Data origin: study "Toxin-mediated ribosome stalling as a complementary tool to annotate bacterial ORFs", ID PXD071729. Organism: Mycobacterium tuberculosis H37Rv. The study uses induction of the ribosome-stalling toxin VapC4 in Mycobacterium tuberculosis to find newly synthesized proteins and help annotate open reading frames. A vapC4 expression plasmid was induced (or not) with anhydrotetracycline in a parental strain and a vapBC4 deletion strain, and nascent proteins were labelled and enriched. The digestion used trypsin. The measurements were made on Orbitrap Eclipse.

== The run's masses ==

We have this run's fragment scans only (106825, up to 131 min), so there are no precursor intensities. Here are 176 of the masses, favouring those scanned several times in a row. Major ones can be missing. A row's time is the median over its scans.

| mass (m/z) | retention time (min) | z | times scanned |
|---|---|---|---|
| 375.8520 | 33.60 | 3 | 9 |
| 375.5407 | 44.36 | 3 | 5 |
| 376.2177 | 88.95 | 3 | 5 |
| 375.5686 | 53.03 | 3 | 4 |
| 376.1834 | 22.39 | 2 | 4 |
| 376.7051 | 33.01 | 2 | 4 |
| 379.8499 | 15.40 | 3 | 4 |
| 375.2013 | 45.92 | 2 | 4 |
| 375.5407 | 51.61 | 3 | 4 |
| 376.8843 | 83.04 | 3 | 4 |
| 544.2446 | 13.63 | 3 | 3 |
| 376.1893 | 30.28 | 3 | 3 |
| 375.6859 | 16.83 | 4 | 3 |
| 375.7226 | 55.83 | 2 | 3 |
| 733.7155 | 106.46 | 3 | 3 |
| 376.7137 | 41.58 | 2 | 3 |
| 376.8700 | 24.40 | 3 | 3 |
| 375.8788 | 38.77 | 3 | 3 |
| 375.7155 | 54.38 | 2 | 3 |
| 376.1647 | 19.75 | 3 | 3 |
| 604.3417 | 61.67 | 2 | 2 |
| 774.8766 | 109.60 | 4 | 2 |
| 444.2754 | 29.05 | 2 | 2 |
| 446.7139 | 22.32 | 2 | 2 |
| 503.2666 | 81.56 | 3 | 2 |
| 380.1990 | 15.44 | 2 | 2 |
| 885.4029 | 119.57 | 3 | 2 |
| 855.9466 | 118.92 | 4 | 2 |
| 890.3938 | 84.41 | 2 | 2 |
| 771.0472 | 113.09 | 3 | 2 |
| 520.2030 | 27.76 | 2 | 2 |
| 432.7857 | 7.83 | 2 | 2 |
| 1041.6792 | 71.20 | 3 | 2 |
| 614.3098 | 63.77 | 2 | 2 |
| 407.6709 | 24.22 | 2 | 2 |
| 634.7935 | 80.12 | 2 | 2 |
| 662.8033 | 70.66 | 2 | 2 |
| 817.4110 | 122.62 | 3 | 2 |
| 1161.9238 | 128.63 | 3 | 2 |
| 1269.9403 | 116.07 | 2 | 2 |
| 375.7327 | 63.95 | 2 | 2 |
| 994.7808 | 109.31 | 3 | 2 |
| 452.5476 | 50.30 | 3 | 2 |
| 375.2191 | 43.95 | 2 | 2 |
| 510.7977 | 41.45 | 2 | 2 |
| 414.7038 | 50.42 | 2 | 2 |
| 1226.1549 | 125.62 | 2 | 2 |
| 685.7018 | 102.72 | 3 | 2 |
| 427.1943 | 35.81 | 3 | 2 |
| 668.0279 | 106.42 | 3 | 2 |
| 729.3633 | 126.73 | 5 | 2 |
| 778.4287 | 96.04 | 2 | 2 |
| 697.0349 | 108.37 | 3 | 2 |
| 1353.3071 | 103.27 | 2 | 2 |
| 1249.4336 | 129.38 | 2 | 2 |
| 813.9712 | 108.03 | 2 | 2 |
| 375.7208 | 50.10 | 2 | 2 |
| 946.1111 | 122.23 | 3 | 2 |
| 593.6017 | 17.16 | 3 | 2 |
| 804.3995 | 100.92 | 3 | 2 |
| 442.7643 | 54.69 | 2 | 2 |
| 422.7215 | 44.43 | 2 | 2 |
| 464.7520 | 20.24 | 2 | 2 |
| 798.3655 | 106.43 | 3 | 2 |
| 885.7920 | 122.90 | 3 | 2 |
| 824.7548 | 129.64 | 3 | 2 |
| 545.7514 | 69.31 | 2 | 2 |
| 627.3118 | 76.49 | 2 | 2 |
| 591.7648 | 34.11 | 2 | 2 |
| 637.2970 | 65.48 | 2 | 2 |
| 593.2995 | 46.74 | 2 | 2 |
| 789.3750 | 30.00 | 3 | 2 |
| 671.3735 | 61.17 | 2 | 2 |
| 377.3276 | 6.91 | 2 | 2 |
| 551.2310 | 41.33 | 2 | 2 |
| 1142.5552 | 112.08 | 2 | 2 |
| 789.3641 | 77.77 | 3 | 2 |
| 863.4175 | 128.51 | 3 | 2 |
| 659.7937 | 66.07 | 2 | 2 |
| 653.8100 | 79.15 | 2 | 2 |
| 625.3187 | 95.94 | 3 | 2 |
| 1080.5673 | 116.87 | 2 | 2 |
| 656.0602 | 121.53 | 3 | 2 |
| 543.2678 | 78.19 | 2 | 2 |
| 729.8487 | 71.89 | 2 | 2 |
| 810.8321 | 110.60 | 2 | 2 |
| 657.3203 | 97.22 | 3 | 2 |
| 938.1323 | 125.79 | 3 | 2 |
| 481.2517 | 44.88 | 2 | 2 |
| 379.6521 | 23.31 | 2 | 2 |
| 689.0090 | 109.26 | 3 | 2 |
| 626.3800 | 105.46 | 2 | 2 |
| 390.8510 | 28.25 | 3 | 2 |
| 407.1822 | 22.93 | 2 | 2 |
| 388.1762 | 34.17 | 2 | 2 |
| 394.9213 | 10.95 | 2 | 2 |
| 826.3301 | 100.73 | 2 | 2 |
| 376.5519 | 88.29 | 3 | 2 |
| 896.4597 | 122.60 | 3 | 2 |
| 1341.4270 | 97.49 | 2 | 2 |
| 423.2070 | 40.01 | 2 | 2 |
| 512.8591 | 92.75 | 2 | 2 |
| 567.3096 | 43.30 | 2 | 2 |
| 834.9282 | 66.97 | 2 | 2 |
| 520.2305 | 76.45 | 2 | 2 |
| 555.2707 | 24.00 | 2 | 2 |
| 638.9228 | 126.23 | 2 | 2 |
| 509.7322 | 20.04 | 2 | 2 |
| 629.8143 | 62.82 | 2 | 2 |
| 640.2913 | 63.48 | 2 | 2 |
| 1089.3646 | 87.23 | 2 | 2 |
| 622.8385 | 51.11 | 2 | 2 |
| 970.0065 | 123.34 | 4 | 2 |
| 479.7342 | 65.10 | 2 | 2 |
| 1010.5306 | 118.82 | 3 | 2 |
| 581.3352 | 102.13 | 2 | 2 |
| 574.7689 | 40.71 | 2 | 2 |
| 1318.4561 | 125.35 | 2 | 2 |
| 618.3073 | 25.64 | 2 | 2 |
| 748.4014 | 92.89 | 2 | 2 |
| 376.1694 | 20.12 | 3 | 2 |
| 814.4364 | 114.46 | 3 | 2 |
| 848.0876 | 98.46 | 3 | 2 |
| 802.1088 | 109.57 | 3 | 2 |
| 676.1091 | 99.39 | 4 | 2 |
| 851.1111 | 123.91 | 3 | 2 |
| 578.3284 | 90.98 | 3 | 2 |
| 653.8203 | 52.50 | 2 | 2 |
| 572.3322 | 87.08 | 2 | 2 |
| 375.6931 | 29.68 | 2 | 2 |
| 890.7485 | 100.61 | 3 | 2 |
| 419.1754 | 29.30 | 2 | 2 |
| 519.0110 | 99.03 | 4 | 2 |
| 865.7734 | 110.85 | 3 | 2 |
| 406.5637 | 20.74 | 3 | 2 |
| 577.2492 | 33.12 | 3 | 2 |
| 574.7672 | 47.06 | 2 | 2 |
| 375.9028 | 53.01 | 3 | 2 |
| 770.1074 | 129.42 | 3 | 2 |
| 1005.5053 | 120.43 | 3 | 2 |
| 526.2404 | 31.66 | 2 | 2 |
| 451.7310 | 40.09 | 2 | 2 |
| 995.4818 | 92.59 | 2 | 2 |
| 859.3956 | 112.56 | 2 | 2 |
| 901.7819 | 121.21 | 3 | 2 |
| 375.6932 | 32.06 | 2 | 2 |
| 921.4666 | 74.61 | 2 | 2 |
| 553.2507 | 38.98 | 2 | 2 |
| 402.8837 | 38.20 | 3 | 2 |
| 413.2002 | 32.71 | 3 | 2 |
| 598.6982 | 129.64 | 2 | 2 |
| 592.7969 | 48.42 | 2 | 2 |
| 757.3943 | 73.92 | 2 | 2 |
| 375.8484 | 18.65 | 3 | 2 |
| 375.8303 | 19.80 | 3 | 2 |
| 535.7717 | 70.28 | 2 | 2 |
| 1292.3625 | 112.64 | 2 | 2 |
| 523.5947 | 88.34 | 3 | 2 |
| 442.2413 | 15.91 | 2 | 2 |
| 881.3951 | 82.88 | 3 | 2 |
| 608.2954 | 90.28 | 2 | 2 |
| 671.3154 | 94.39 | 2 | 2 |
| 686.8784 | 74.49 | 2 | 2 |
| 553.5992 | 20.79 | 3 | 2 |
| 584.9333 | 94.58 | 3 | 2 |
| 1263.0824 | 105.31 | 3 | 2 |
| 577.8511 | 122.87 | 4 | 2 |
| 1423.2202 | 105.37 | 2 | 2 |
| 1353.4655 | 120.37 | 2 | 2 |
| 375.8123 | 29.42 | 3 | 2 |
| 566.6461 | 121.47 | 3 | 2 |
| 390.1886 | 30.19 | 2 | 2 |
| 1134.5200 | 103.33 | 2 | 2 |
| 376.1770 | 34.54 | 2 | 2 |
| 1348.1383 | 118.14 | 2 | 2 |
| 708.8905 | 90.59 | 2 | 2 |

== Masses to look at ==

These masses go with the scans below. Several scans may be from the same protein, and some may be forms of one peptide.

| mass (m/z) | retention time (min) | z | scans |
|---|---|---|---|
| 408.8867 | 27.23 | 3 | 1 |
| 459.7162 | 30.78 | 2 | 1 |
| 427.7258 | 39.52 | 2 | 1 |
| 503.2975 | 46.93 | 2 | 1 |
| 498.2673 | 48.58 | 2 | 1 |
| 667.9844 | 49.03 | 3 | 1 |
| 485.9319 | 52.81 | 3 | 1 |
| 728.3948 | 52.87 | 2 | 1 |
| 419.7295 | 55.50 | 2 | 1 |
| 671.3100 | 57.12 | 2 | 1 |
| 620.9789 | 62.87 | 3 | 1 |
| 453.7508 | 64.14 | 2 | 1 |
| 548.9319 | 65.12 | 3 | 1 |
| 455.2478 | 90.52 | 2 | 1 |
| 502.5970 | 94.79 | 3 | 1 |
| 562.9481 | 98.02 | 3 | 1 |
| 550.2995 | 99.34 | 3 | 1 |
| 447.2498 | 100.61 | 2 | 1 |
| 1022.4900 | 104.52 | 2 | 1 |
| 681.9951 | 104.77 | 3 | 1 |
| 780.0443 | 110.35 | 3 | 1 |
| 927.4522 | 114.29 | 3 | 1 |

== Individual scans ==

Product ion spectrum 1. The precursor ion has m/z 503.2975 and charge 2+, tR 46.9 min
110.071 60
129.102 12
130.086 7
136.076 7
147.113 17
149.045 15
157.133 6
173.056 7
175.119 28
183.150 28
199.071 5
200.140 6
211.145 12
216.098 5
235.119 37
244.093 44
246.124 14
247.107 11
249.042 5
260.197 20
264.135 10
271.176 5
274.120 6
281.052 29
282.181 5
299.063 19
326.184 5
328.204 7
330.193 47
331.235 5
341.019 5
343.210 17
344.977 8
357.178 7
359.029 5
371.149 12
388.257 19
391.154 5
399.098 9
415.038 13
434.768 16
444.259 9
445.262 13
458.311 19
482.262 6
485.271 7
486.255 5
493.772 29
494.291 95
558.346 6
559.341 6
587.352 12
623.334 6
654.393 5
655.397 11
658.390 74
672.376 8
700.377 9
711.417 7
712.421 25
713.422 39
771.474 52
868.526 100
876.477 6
Explained peaks:
- H immonium, 110.07
- y1, 175.12
- internal-PL-CO, 183.15
- internal-PL, 211.15
- b2, 235.12
- y2-NH3, 271.18
- internal-PLA, 282.18
- b3-H2O, 330.19
- y8 2+, 434.77
- y4, 458.31
- internal-PLAEA, 482.26
- precursor-H2O 2+, 494.29
- y5, 587.35
- y6, 658.39
- b7-H2O, 700.38
- y7, 771.47
- y8, 868.53
Peptide: HPLAEAVIR
P(correct): 0.99
Protein: Manganese-exporting P-type ATPase (ctpC, P9WPT5)
Probable co-eluting peptide: QYGPLTPAR [z=2] - y3 343.21, y4 444.26, y6 654.39, y7 711.42

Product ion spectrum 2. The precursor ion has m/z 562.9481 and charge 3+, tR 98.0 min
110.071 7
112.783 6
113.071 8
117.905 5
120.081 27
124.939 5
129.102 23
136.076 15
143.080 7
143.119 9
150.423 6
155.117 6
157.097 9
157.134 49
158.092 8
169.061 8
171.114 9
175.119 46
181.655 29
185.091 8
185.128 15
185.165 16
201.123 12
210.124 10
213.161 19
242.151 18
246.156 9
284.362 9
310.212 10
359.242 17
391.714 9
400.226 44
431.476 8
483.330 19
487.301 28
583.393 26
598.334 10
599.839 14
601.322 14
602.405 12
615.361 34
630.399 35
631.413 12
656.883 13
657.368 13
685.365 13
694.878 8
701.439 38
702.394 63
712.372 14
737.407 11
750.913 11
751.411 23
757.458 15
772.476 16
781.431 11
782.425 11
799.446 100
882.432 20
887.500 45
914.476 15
Explained peaks: -
Peptide: no peptide assigned

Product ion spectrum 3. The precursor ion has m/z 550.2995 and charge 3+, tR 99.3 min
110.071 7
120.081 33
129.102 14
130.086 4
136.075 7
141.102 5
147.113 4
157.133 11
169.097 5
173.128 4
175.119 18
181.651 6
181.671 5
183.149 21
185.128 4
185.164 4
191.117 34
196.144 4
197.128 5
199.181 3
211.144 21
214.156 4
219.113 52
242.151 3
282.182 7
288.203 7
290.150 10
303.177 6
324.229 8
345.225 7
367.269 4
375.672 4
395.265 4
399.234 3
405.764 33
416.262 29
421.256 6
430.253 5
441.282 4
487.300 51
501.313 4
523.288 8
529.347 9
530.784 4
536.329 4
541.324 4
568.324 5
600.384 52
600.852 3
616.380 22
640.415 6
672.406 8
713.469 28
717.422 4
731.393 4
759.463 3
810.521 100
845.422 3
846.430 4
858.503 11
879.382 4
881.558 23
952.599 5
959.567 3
Explained peaks:
- H immonium, 110.07
- F immonium, 120.08
- Y immonium, 136.08
- a2, 157.13
- y1, 175.12
- b2, 185.13
- y2, 303.18
- y3-NH3, 399.23
- y3, 416.26
- b4, 421.26
- y4, 529.35
- b5, 568.32
- y5, 616.38
- y6, 717.42
- b6, 731.39
- b7, 845.42
Peptide: AIVHFYNSTSILQR
P(correct): 0.99
Protein: 2-isopropylmalate synthase (leuA, P9WQB3)
Probable co-eluting peptide: FAAPLIAAGLR [z=2] - b2 219.11, y2 288.20, b3 290.15, y3 345.23, y5 487.30, y6 600.38, y7 713.47, y8 810.52, y9 881.56, y10 952.60

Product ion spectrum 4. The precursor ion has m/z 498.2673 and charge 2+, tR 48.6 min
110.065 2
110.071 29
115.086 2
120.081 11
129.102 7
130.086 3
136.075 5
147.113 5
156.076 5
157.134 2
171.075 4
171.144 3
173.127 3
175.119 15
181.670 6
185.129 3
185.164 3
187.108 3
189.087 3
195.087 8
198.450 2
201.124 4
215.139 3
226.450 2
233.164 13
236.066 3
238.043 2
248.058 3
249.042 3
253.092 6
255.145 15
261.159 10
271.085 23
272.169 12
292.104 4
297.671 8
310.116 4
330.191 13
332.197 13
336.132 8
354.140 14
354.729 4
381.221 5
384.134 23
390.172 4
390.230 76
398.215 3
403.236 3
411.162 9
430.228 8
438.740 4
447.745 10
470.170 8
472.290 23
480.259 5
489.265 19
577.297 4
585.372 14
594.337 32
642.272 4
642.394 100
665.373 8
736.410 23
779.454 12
Explained peaks:
- H immonium, 110.07
- internal-LS-CO, 173.13
- y1, 175.12
- a2, 189.09
- internal-HG, 195.09
- internal-LS, 201.12
- internal-DH, 253.09
- y2-NH3, 255.15
- y2, 272.17
- internal-DHG, 310.12
- b3-H2O, 336.13
- b3, 354.14
- y7-H2O 2+, 381.22
- y7 2+, 390.23
- b4, 411.16
- y8-H2O 2+, 438.74
- y8 2+, 447.75
- y4, 472.29
- precursor-H2O 2+, 489.27
- y5, 585.37
- y6, 642.39
- y7, 779.45
Peptide: TDHGLSLPR
P(correct): 0.99
Protein: 2-isopropylmalate synthase (leuA, P9WQB3)

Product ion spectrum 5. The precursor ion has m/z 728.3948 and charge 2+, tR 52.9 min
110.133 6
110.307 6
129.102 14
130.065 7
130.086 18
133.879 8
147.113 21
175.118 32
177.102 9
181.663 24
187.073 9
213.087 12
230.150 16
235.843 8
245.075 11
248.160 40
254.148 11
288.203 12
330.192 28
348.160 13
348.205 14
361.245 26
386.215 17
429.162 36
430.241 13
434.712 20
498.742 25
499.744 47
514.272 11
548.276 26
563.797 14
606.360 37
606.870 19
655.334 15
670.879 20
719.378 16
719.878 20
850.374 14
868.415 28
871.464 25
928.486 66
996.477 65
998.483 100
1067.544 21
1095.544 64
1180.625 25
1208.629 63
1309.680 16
Explained peaks:
- y1-H2O, 129.10
- y1-NH3, 130.09
- y1, 147.11
- y2-H2O, 230.15
- b2, 245.08
- y2, 248.16
- y3, 361.25
- b8 2+, 434.71
- b9 2+, 498.74
- b10 2+, 548.28
- y11 2+, 606.36
- b12 2+, 655.33
- y12 2+, 670.88
- precursor-NH3 2+, 719.88
- b8, 868.42
- b9, 996.48
- a10, 1067.54
- b10, 1095.54
- b11, 1208.63
- b12, 1309.68
Peptide: DEVRPEAAQVLTK
P(correct): 0.99
Protein: Manganese-exporting P-type ATPase (ctpC, P9WPT5)

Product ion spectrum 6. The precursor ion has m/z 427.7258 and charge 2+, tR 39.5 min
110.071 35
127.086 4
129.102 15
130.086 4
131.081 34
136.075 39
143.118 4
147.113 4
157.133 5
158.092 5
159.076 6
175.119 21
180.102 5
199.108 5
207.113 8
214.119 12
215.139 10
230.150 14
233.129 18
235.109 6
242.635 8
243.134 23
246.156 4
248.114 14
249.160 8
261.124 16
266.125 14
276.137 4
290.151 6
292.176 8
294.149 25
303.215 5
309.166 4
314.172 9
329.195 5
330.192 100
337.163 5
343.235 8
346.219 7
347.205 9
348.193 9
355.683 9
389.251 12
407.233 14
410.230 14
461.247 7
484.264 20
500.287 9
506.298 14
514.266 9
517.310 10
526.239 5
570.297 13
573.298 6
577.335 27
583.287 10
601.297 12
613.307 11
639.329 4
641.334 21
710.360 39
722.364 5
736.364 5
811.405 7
Explained peaks:
- y1-H2O, 129.10
- y1-NH3, 130.09
- Y immonium, 136.08
- y1, 147.11
- b3, 214.12
- y2-CH4SO, 230.15
- y2-H2O, 276.14
- y2, 294.15
- y3-CH4SO, 343.24
- y3, 407.23
- y4-CH4SO, 506.30
- y4, 570.30
- y5-CH4SO, 577.34
- y5, 641.33
Peptide: GGVAYIM(+15.99)K
P(correct): 0.99
Protein: 2-isopropylmalate synthase (leuA, P9WQB3)
Probable co-eluting peptide: SAGAHPYLTTPEHTAR [z=4] - b2 159.08, y1 175.12, y2 246.16, y3 347.21, y4 484.26, y5 613.31, y6 710.36, y7 811.41

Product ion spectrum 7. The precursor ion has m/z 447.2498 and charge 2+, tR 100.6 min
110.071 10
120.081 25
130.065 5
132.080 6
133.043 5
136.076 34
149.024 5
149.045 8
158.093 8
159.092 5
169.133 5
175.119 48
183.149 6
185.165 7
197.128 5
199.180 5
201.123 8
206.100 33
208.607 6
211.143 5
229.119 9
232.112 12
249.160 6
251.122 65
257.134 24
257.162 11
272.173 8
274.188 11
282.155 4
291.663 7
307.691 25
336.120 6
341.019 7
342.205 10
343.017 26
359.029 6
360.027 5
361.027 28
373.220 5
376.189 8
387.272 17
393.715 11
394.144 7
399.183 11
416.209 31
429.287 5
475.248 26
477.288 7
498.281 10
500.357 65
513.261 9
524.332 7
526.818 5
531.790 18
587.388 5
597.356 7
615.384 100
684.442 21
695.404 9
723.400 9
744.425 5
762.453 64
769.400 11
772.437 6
Explained peaks:
- F immonium, 120.08
- y1-NH3, 158.09
- y1, 175.12
- internal-DL-CO, 201.12
- internal-DL, 229.12
- a2, 251.12
- y2-NH3, 257.16
- y2, 274.19
- internal-DLL, 342.21
- y6-NH3 2+, 373.22
- internal-FDL, 376.19
- y3, 387.27
- b3, 394.14
- y4, 500.36
- y5, 615.38
- y6, 762.45
Peptide: MFDLLVR
P(correct): 0.99
Protein: 2-isopropylmalate synthase (leuA, P9WQB3)

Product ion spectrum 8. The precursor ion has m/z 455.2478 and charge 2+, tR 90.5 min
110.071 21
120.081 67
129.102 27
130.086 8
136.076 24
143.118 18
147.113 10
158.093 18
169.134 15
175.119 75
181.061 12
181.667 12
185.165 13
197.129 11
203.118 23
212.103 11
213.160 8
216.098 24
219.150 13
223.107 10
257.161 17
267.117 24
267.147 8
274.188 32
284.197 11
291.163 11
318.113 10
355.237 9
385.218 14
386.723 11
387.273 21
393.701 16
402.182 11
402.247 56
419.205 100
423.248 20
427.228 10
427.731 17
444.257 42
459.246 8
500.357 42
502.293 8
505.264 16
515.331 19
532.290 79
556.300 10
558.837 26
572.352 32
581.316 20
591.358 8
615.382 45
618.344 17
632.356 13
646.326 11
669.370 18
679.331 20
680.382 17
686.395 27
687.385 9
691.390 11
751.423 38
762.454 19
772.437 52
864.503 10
Compared with scan 7, the neutral mass is about 16.00 Da heavier. Recurring here: scan 7's y1, y2, y3, y4, y5 and y6.
Explained peaks:
- F immonium, 120.08
- y1-NH3, 158.09
- y1, 175.12
- y2-NH3, 257.16
- a2, 267.12
- y2, 274.19
- y3, 387.27
- precursor-CH4SO 2+, 423.25
- y4, 500.36
- y5, 615.38
- y6, 762.45
Peptide: M(+15.99)FDLLVR
P(correct): 0.99
Protein: 2-isopropylmalate synthase (leuA, P9WQB3)
Probable co-eluting peptide: SQLGLIAVHPATR [z=3] - b2 216.10, y4 444.26, y5 581.32, y6 680.38, y7 751.42, y8 864.50

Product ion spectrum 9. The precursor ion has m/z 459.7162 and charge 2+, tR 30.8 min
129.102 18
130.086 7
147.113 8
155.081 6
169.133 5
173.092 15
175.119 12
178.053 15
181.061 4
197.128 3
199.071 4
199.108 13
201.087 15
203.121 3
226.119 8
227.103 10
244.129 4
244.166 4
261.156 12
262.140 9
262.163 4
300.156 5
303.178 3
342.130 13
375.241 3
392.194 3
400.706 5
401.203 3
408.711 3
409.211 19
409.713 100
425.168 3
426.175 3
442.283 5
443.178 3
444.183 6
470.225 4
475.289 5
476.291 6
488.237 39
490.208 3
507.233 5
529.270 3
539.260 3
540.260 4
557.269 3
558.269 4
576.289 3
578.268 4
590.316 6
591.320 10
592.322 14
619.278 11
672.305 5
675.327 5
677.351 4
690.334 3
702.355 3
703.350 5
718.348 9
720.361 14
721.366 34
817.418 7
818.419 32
Explained peaks:
- y1-H2O, 129.10
- y1-NH3, 130.09
- y1, 147.11
- a2, 173.09
- b2, 201.09
- y2-H2O, 244.13
- y2, 262.14
- b3, 300.16
- internal-PED, 342.13
- y4-H2O, 470.23
- y4, 488.24
- y5, 619.28
- y6, 718.35
Peptide: AEVMPEDK
P(correct): 0.99
Protein: Manganese-exporting P-type ATPase (ctpC, P9WPT5)

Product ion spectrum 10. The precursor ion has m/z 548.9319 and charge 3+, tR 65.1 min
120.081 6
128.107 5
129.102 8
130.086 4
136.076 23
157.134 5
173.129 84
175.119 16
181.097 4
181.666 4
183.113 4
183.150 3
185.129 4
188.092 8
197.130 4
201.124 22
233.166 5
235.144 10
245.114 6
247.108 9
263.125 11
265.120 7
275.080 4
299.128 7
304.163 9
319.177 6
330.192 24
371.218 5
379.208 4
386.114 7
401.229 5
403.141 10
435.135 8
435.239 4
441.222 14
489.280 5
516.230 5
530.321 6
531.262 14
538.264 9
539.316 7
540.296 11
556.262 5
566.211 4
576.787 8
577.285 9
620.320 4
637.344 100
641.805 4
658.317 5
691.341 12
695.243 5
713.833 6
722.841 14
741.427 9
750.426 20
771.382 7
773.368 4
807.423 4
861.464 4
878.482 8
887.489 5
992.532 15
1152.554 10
Explained peaks:
- Y immonium, 136.08
- a2, 173.13
- y1, 175.12
- b2-H2O, 183.11
- internal-PV, 197.13
- b2, 201.12
- internal-C(+57.02)N, 275.08
- y2, 304.16
- y5 2+, 319.18
- internal-C(+57.02)NQ, 403.14
- y3, 441.22
- y4, 540.30
- y9 2+, 576.79
- y9 2+ isotope, 577.29
- y5-NH3, 620.32
- y5, 637.34
- y10 2+, 658.32
- y11-H2O 2+, 713.83
- y11 2+, 722.84
- y6, 750.43
- y7-NH3, 861.46
- y7, 878.48
- y8, 992.53
- y9, 1152.55
Peptide: TVEYC(+57.02)NQLPVHER
P(correct): 0.99
Protein: 2-isopropylmalate synthase (leuA, P9WQB3)

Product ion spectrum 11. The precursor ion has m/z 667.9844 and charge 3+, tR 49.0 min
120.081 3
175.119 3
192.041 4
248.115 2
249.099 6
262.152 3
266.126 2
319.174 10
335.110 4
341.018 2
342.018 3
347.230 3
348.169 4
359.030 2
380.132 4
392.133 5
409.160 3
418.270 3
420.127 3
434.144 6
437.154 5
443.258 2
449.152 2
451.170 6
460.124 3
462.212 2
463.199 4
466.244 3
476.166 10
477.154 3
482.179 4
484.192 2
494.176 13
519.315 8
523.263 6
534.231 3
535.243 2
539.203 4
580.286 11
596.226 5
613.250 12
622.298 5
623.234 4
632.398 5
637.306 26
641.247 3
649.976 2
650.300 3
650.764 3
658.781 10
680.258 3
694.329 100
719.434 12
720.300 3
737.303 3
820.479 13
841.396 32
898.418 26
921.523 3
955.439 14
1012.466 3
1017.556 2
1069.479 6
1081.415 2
Explained peaks:
- b2-H2O, 248.12
- b2-NH3, 249.10
- b2, 266.13
- y3, 347.23
- b3-NH3, 348.17
- y4, 418.27
- b4-H2O, 462.21
- b4-NH3, 463.20
- b9 2+, 484.19
- y5, 519.32
- b5-NH3, 534.23
- b6, 622.30
- y6, 632.40
- y7, 719.43
- b7-NH3, 720.30
- y8, 820.48
- y9, 921.52
- y11-H2O, 1017.56
- b11, 1081.42
Peptide: QHVDAADDDGGTTSITATVK
P(correct): 0.99
Protein: 2-isopropylmalate synthase (leuA, P9WQB3)

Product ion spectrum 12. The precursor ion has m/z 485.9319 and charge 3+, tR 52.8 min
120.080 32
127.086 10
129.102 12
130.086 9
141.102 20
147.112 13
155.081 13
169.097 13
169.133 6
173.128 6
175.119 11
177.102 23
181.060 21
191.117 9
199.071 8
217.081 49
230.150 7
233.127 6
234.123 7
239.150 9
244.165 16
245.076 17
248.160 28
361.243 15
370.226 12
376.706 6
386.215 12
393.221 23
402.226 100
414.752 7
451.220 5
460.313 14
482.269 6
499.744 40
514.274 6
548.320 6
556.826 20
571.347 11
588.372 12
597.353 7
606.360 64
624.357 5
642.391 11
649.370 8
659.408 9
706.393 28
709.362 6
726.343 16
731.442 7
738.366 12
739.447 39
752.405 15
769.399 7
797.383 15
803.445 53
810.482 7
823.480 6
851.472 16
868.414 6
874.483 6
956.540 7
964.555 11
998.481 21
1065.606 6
The same neutral mass as scan 5, in a different charge state and at about the same time. Shared peaks include that scan's b2, b8, y1, y2, y3 and y11 2+.
Explained peaks:
- y1-H2O, 129.10
- y1-NH3, 130.09
- y1, 147.11
- a2, 217.08
- y2-H2O, 230.15
- b2, 245.08
- y2, 248.16
- y3, 361.24
- y4, 460.31
- internal-EVRP, 482.27
- y10 2+, 556.83
- y5-NH3, 571.35
- y5, 588.37
- y11-H2O 2+, 597.35
- y11 2+, 606.36
- y6, 659.41
- b6, 726.34
- b7, 797.38
- b8, 868.41
- y9, 956.54
Peptide: DEVRPEAAQVLTK
P(correct): 0.99
Protein: Manganese-exporting P-type ATPase (ctpC, P9WPT5)
Probable co-eluting peptide: GFGPVPYSHQPNR [z=3] - y1 175.12, y3 386.22, y4 514.27, y6 738.37, y8 998.48

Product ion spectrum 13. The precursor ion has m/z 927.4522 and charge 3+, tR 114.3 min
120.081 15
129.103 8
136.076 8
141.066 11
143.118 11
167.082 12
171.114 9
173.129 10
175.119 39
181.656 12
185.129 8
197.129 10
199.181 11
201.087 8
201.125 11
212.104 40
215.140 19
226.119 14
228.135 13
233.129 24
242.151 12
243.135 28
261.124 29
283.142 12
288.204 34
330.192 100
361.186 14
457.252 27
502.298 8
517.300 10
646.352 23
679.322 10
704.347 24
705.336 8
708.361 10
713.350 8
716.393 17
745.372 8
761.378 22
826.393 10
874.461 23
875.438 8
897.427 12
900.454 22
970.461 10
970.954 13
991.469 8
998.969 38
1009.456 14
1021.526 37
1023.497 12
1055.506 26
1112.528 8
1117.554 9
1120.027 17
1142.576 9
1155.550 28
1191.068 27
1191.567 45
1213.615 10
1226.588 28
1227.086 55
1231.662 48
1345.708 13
Explained peaks:
- F immonium, 120.08
- b2-H2O, 141.07
- y1, 175.12
- b3-H2O, 212.10
- internal-AVA, 242.15
- y3, 361.19
- y6, 679.32
- y12 2+, 704.35
- y18 2+, 970.46
- y18 2+ isotope, 970.95
- y19 2+, 998.97
- y9, 1009.46
- y20 2+, 1055.51
- y21 2+, 1120.03
- y22 2+, 1155.55
- y23 2+, 1191.07
- y23 2+ isotope, 1191.57
- y24 2+, 1226.59
- y24 2+ isotope, 1227.09
Peptide: GTAVAAAELGFAAGADRIEGC(+57.02)LFGNGER
P(correct): 0.90
Protein: 2-isopropylmalate synthase (leuA, P9WQB3)
Probable co-eluting peptide: IELSSSQSTSINLPYITVDADKNPLFLDEQLTR [z=4] - b2 243.14, y5 646.35, b7 745.37, y6 761.38, y7 874.46, y8 1021.53, y10 1231.66, y11 1345.71

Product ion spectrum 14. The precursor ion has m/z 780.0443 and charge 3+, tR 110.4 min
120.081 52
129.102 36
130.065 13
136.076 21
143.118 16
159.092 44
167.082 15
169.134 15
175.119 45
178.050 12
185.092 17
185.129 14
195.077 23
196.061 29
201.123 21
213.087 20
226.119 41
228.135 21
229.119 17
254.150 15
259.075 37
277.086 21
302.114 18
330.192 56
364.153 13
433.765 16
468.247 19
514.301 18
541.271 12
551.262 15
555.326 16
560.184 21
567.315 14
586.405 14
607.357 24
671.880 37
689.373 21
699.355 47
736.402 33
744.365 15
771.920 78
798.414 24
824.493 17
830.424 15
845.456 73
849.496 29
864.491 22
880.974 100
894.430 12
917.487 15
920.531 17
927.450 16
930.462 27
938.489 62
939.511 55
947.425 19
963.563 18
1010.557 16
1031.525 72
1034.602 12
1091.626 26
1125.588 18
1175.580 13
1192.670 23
Explained peaks:
- F immonium, 120.08
- Y immonium, 136.08
- W immonium, 159.09
- y1, 175.12
- internal-LA, 185.13
- b2-CH4SO, 213.09
- b2-H2O, 259.08
- b2, 277.09
- internal-WD, 302.11
- y7 2+, 433.77
- y4, 514.30
- b4-H2O, 560.18
- y10 2+, 607.36
- y11 2+, 671.88
- y12 2+, 736.40
- y13 2+, 771.92
- y14 2+, 845.46
- y7-NH3, 849.50
- y15 2+, 880.97
- y8-NH3, 920.53
- y16 2+, 938.49
- y17 2+, 1031.53
Peptide: EM(+15.99)WDAFAEEYLAPVRPLER
P(correct): 0.99
Protein: 2-isopropylmalate synthase (leuA, P9WQB3)

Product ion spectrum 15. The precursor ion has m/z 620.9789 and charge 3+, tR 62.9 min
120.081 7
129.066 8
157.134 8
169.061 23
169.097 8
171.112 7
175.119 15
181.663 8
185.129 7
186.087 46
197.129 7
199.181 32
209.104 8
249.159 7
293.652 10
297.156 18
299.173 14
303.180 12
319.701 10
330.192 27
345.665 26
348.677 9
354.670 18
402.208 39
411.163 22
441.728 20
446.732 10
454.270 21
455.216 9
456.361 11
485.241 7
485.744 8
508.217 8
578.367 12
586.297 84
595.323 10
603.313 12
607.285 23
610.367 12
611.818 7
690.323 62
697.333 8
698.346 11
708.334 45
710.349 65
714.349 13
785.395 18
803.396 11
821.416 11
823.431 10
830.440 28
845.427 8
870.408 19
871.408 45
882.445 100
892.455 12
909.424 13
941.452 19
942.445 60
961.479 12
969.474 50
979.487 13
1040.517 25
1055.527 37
Explained peaks:
- internal-AG, 129.07
- internal-IA-CO, 157.13
- internal-PA, 169.10
- y1, 175.12
- internal-IA, 185.13
- internal-PV, 197.13
- b2, 209.10
- y6 2+, 293.65
- internal-PAQ, 297.16
- y3, 303.18
- b7-H2O 2+, 345.67
- y7-H2O 2+, 348.68
- b7 2+, 354.67
- b8-H2O 2+, 402.21
- b4, 411.16
- y9 2+, 441.73
- b9 2+, 446.73
- y10 2+, 485.24
- y10 2+ isotope, 485.74
- b5, 508.22
- y6, 586.30
- b6, 607.29
- b7-H2O, 690.32
- y7-NH3, 697.33
- b7, 708.33
- y7, 714.35
- y8, 785.40
- b8, 821.42
- y9, 882.45
- b9, 892.46
- b10-H2O, 961.48
- y10, 969.47
- b10, 979.49
- y11, 1040.52
Peptide: HASDPVTIASPAQPGEAGR
P(correct): 0.99
Protein: 2-isopropylmalate synthase (leuA, P9WQB3)

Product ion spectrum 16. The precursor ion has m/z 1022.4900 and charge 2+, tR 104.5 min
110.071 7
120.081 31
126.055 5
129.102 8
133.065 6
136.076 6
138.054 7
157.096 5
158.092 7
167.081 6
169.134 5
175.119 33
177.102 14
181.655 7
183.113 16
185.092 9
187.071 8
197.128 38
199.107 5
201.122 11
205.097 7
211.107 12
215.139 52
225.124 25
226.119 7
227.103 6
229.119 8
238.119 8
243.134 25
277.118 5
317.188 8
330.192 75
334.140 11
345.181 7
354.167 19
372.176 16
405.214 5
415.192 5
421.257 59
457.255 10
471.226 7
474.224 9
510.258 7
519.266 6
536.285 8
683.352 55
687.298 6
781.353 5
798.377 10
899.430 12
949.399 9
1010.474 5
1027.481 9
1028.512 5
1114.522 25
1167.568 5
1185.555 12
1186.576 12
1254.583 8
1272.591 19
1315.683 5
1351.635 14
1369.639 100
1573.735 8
Explained peaks:
- F immonium, 120.08
- internal-VG-CO, 129.10
- internal-VG, 157.10
- y1-NH3, 158.09
- internal-PS-H2O, 167.08
- y1, 175.12
- internal-GF-CO, 177.10
- internal-PS, 185.09
- internal-EV-CO, 201.12
- internal-GF, 205.10
- internal-EV-H2O, 211.11
- a2, 215.14
- b2-H2O, 225.12
- internal-EV, 229.12
- b2, 243.13
- b3-H2O, 354.17
- b3, 372.18
- y3, 421.26
- b5-H2O, 510.26
- y4-NH3, 519.27
- y4, 536.29
- y5, 683.35
- y6-NH3, 781.35
- y6, 798.38
- y7, 899.43
- y8-NH3, 1010.47
- y8, 1027.48
- y9, 1114.52
- y10, 1185.56
- y11-H2O, 1254.58
- y11, 1272.59
- y12-H2O, 1351.64
- y12, 1369.64
- y14, 1573.74
Peptide: EIEVGFPSASQTDFDFVR
P(correct): 0.99
Protein: 2-isopropylmalate synthase (leuA, P9WQB3)

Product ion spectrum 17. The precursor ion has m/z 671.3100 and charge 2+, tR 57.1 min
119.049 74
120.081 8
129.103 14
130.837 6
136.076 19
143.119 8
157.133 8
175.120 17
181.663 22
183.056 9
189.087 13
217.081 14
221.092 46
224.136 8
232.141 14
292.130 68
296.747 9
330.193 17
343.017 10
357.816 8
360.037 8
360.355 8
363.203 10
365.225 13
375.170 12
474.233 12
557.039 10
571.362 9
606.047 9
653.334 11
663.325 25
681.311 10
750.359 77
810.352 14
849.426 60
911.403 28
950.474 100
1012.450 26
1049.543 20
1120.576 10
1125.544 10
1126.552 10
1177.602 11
Explained peaks:
- F immonium, 120.08
- y1, 175.12
- a2, 189.09
- b2, 217.08
- y5, 681.31
- y6, 810.35
- y7, 911.40
- y8, 1012.45
- y9, 1125.54
- y9 isotope, 1126.55
Peptide: SELTTEC(+57.02)QAFR
P(correct): 0.99
Protein: Probable transposase for insertion sequence element IS1533 (Rv2943, I6X5T4)

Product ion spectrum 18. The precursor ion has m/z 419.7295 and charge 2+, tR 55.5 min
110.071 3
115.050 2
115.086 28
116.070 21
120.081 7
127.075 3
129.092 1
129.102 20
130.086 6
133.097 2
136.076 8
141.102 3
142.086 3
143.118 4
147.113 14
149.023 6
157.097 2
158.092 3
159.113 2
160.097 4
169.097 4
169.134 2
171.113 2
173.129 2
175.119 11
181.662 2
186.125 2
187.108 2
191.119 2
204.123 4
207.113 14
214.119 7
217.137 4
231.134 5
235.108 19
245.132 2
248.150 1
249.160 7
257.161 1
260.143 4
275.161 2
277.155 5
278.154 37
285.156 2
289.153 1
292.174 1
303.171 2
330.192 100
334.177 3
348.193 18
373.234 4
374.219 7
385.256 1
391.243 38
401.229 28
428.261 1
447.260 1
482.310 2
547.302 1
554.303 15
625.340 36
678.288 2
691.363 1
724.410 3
Relative to scan 6, this peptide measures about 15.99 Da lighter. Recurring here: scan 6's b3 and y1. Moved by the same mass: that scan's y2 to 278.15, y3 to 391.24, y4 to 554.30, y5 to 625.34.
Explained peaks:
- b2, 115.05
- y1-H2O, 129.10
- y1-NH3, 130.09
- Y immonium, 136.08
- y1, 147.11
- a3, 186.13
- b3, 214.12
- a4, 257.16
- y2-H2O, 260.14
- y2, 278.15
- b4, 285.16
- internal-VAY, 334.18
- internal-AYI, 348.19
- y3, 391.24
- internal-VAYI, 447.26
- y4, 554.30
- y5, 625.34
- y6, 724.41
Peptide: GGVAYIMK
P(correct): 0.99
Protein: 2-isopropylmalate synthase (leuA, P9WQB3)

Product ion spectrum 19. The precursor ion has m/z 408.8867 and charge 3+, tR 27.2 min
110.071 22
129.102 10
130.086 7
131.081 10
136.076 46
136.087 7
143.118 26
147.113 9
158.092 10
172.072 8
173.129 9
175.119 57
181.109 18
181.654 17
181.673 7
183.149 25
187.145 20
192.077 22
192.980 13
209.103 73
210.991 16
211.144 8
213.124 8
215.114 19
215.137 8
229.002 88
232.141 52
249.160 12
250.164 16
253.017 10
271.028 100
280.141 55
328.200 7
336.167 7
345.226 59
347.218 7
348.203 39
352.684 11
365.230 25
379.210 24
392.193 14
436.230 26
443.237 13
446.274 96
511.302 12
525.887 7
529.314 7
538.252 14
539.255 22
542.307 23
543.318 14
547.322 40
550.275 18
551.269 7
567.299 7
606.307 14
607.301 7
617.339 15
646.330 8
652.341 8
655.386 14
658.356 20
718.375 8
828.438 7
Explained peaks:
- H immonium, 110.07
- y1-NH3, 158.09
- internal-GN, 172.07
- y1, 175.12
- a2, 181.11
- b2, 209.10
- y2-NH3, 215.11
- y2, 232.14
- b3, 280.14
- y3-NH3, 328.20
- y3, 345.23
- b4, 379.21
- b5, 436.23
- y4, 446.27
- y5-H2O, 529.31
- y5, 547.32
- b6, 550.28
- y6-NH3, 658.36
- y8-H2O, 828.44
Peptide: AHAVGNQTTIGR
P(correct): 0.99
Protein: Manganese-exporting P-type ATPase (ctpC, P9WPT5)

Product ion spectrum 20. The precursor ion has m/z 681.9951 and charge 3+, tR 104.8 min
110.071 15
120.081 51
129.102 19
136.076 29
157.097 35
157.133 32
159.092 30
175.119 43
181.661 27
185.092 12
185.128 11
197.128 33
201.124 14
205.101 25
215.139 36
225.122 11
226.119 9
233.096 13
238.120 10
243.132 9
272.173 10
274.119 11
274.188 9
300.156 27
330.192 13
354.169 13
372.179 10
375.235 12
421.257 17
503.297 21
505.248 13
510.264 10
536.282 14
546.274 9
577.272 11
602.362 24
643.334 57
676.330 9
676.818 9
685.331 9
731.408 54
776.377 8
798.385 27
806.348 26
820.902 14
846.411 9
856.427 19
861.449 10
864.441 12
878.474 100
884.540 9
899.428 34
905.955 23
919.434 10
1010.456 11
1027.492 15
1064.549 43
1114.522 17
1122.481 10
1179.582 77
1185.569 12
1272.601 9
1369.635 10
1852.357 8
Same neutral mass as scan 16, in a different charge state and at about the same time. The peaks in common include that scan's y4, y6, y7, y8, y9, y10, y11 and y12.
Explained peaks:
- F immonium, 120.08
- y1, 175.12
- a2, 215.14
- b2-H2O, 225.12
- b2, 243.13
- y2, 274.19
- b3-H2O, 354.17
- b3, 372.18
- y3, 421.26
- y8-H2O 2+, 505.25
- b5-H2O, 510.26
- y4, 536.28
- precursor-NH3 3+, 676.33
- y12-NH3 2+, 676.82
- y12 2+, 685.33
- y6, 798.39
- y7, 899.43
- y8-NH3, 1010.46
- y8, 1027.49
- y9, 1114.52
- y10, 1185.57
- y11, 1272.60
- y12, 1369.64
Peptide: EIEVGFPSASQTDFDFVR
P(correct): 0.99
Protein: 2-isopropylmalate synthase (leuA, P9WQB3)
Probable co-eluting peptide: ALDWFEVQSIR [z=2] - b2 185.13, b3 300.16, y3 375.24, y4 503.30, y5 602.36, y6 731.41, y7 878.47, y9 1179.58

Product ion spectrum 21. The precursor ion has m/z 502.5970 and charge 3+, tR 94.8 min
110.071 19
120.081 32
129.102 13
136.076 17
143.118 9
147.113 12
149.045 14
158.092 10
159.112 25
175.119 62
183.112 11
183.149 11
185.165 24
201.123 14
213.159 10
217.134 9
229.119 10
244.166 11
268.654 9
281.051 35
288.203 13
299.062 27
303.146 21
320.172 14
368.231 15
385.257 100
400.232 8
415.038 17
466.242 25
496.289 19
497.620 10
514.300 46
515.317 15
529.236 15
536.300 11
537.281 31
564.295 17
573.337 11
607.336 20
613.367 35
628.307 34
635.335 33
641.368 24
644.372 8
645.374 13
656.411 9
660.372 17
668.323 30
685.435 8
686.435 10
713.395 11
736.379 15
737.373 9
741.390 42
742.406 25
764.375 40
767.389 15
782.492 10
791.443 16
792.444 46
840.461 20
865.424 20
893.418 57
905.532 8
Explained peaks:
- F immonium, 120.08
- Y immonium, 136.08
- y1-NH3, 158.09
- y1, 175.12
- internal-EV-CO, 201.12
- internal-EV, 229.12
- y2, 288.20
- b2-NH3, 303.15
- b2, 320.17
- y3-NH3, 368.23
- y3, 385.26
- y4-H2O, 496.29
- y4, 514.30
- a4, 536.30
- b4, 564.30
- a5, 607.34
- y5, 613.37
- b5, 635.34
- a6, 736.38
- y6, 742.41
- b6, 764.38
- a7, 865.42
- b7, 893.42
Peptide: YRPFAEEVEPIR
P(correct): 0.99
Protein: 2-isopropylmalate synthase (leuA, P9WQB3)

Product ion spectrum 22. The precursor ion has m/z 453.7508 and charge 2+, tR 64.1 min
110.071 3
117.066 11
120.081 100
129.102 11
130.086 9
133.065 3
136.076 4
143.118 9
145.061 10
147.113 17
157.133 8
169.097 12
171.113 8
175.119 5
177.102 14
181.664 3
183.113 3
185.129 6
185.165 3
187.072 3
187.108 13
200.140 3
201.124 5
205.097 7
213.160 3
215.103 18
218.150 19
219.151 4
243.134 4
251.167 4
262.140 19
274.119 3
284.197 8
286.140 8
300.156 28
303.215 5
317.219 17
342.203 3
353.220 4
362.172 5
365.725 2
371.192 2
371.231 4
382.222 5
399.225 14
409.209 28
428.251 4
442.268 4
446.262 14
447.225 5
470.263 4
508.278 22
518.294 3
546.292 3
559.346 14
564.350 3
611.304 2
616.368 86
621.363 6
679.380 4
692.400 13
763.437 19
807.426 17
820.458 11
Explained peaks:
- F immonium, 120.08
- y1-H2O, 129.10
- y1-NH3, 130.09
- y1, 147.11
- a2, 187.11
- b2, 215.10
- y2, 262.14
- internal-AIV, 284.20
- b3, 286.14
- internal-DAI, 300.16
- internal-VFD, 362.17
- a4, 371.23
- b4, 399.23
- y3, 409.21
- y4, 508.28
- y5, 621.36
- y6, 692.40
- y7, 807.43
Peptide: VDAIVFDK
P(correct): 0.99
Protein: Manganese-exporting P-type ATPase (ctpC, P9WPT5)
Probable co-eluting peptide: SGFGLEVAK [z=2] - b2 145.06, y2 218.15, y3 317.22, y4 446.26, y5 559.35, y6 616.37, y7 763.44, y8 820.46

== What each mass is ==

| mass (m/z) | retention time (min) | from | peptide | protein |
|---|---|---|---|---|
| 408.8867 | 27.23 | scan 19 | AHAVGNQTTIGR | ctpC |
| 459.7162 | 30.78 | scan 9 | AEVMPEDK | ctpC |
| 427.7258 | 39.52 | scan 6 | GGVAYIM(+15.99)K | leuA |
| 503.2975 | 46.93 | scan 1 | HPLAEAVIR | ctpC |
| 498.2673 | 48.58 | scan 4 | TDHGLSLPR | leuA |
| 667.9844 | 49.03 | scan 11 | QHVDAADDDGGTTSITATVK | leuA |
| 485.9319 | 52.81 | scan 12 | DEVRPEAAQVLTK | ctpC |
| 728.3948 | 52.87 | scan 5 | DEVRPEAAQVLTK | ctpC |
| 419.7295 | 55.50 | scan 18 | GGVAYIMK | leuA |
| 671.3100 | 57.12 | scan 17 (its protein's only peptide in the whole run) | SELTTEC(+57.02)QAFR | Probable transposase for insertion sequence element IS1533 (I6X5T4) (rests on one peptide) |
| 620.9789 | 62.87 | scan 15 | HASDPVTIASPAQPGEAGR | leuA |
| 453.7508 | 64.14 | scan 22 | VDAIVFDK | ctpC |
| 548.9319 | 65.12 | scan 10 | TVEYC(+57.02)NQLPVHER | leuA |
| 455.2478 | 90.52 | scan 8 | M(+15.99)FDLLVR | leuA |
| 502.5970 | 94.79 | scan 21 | YRPFAEEVEPIR | leuA |
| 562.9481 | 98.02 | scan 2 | no label | - |
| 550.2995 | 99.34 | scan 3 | AIVHFYNSTSILQR | leuA |
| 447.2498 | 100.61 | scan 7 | MFDLLVR | leuA |
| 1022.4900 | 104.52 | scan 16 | EIEVGFPSASQTDFDFVR | leuA |
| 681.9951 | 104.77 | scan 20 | EIEVGFPSASQTDFDFVR | leuA |
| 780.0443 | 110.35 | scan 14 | EM(+15.99)WDAFAEEYLAPVRPLER | leuA |
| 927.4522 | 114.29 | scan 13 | GTAVAAAELGFAAGADRIEGC(+57.02)LFGNGER | leuA |

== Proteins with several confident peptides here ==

- Scans 1, 5, 9, 12, 19 and 22: 5 peptides of Manganese-exporting P-type ATPase (ctpC, P9WPT5). These scans cover residues 298-309, 402-409, 448-456, 538-550 and 584-591 of its 718 residues.
- Scans 3, 4, 6, 7, 8, 10, 11, 13, 14, 15, 16, 18, 20 and 21: 11 peptides of 2-isopropylmalate synthase (leuA, P9WQB3). These scans cover residues 46-57, 98-104, 109-126, 164-177, 291-318, 351-363, 435-451, 479-497, 500-519 and 589-607 of its 644 residues.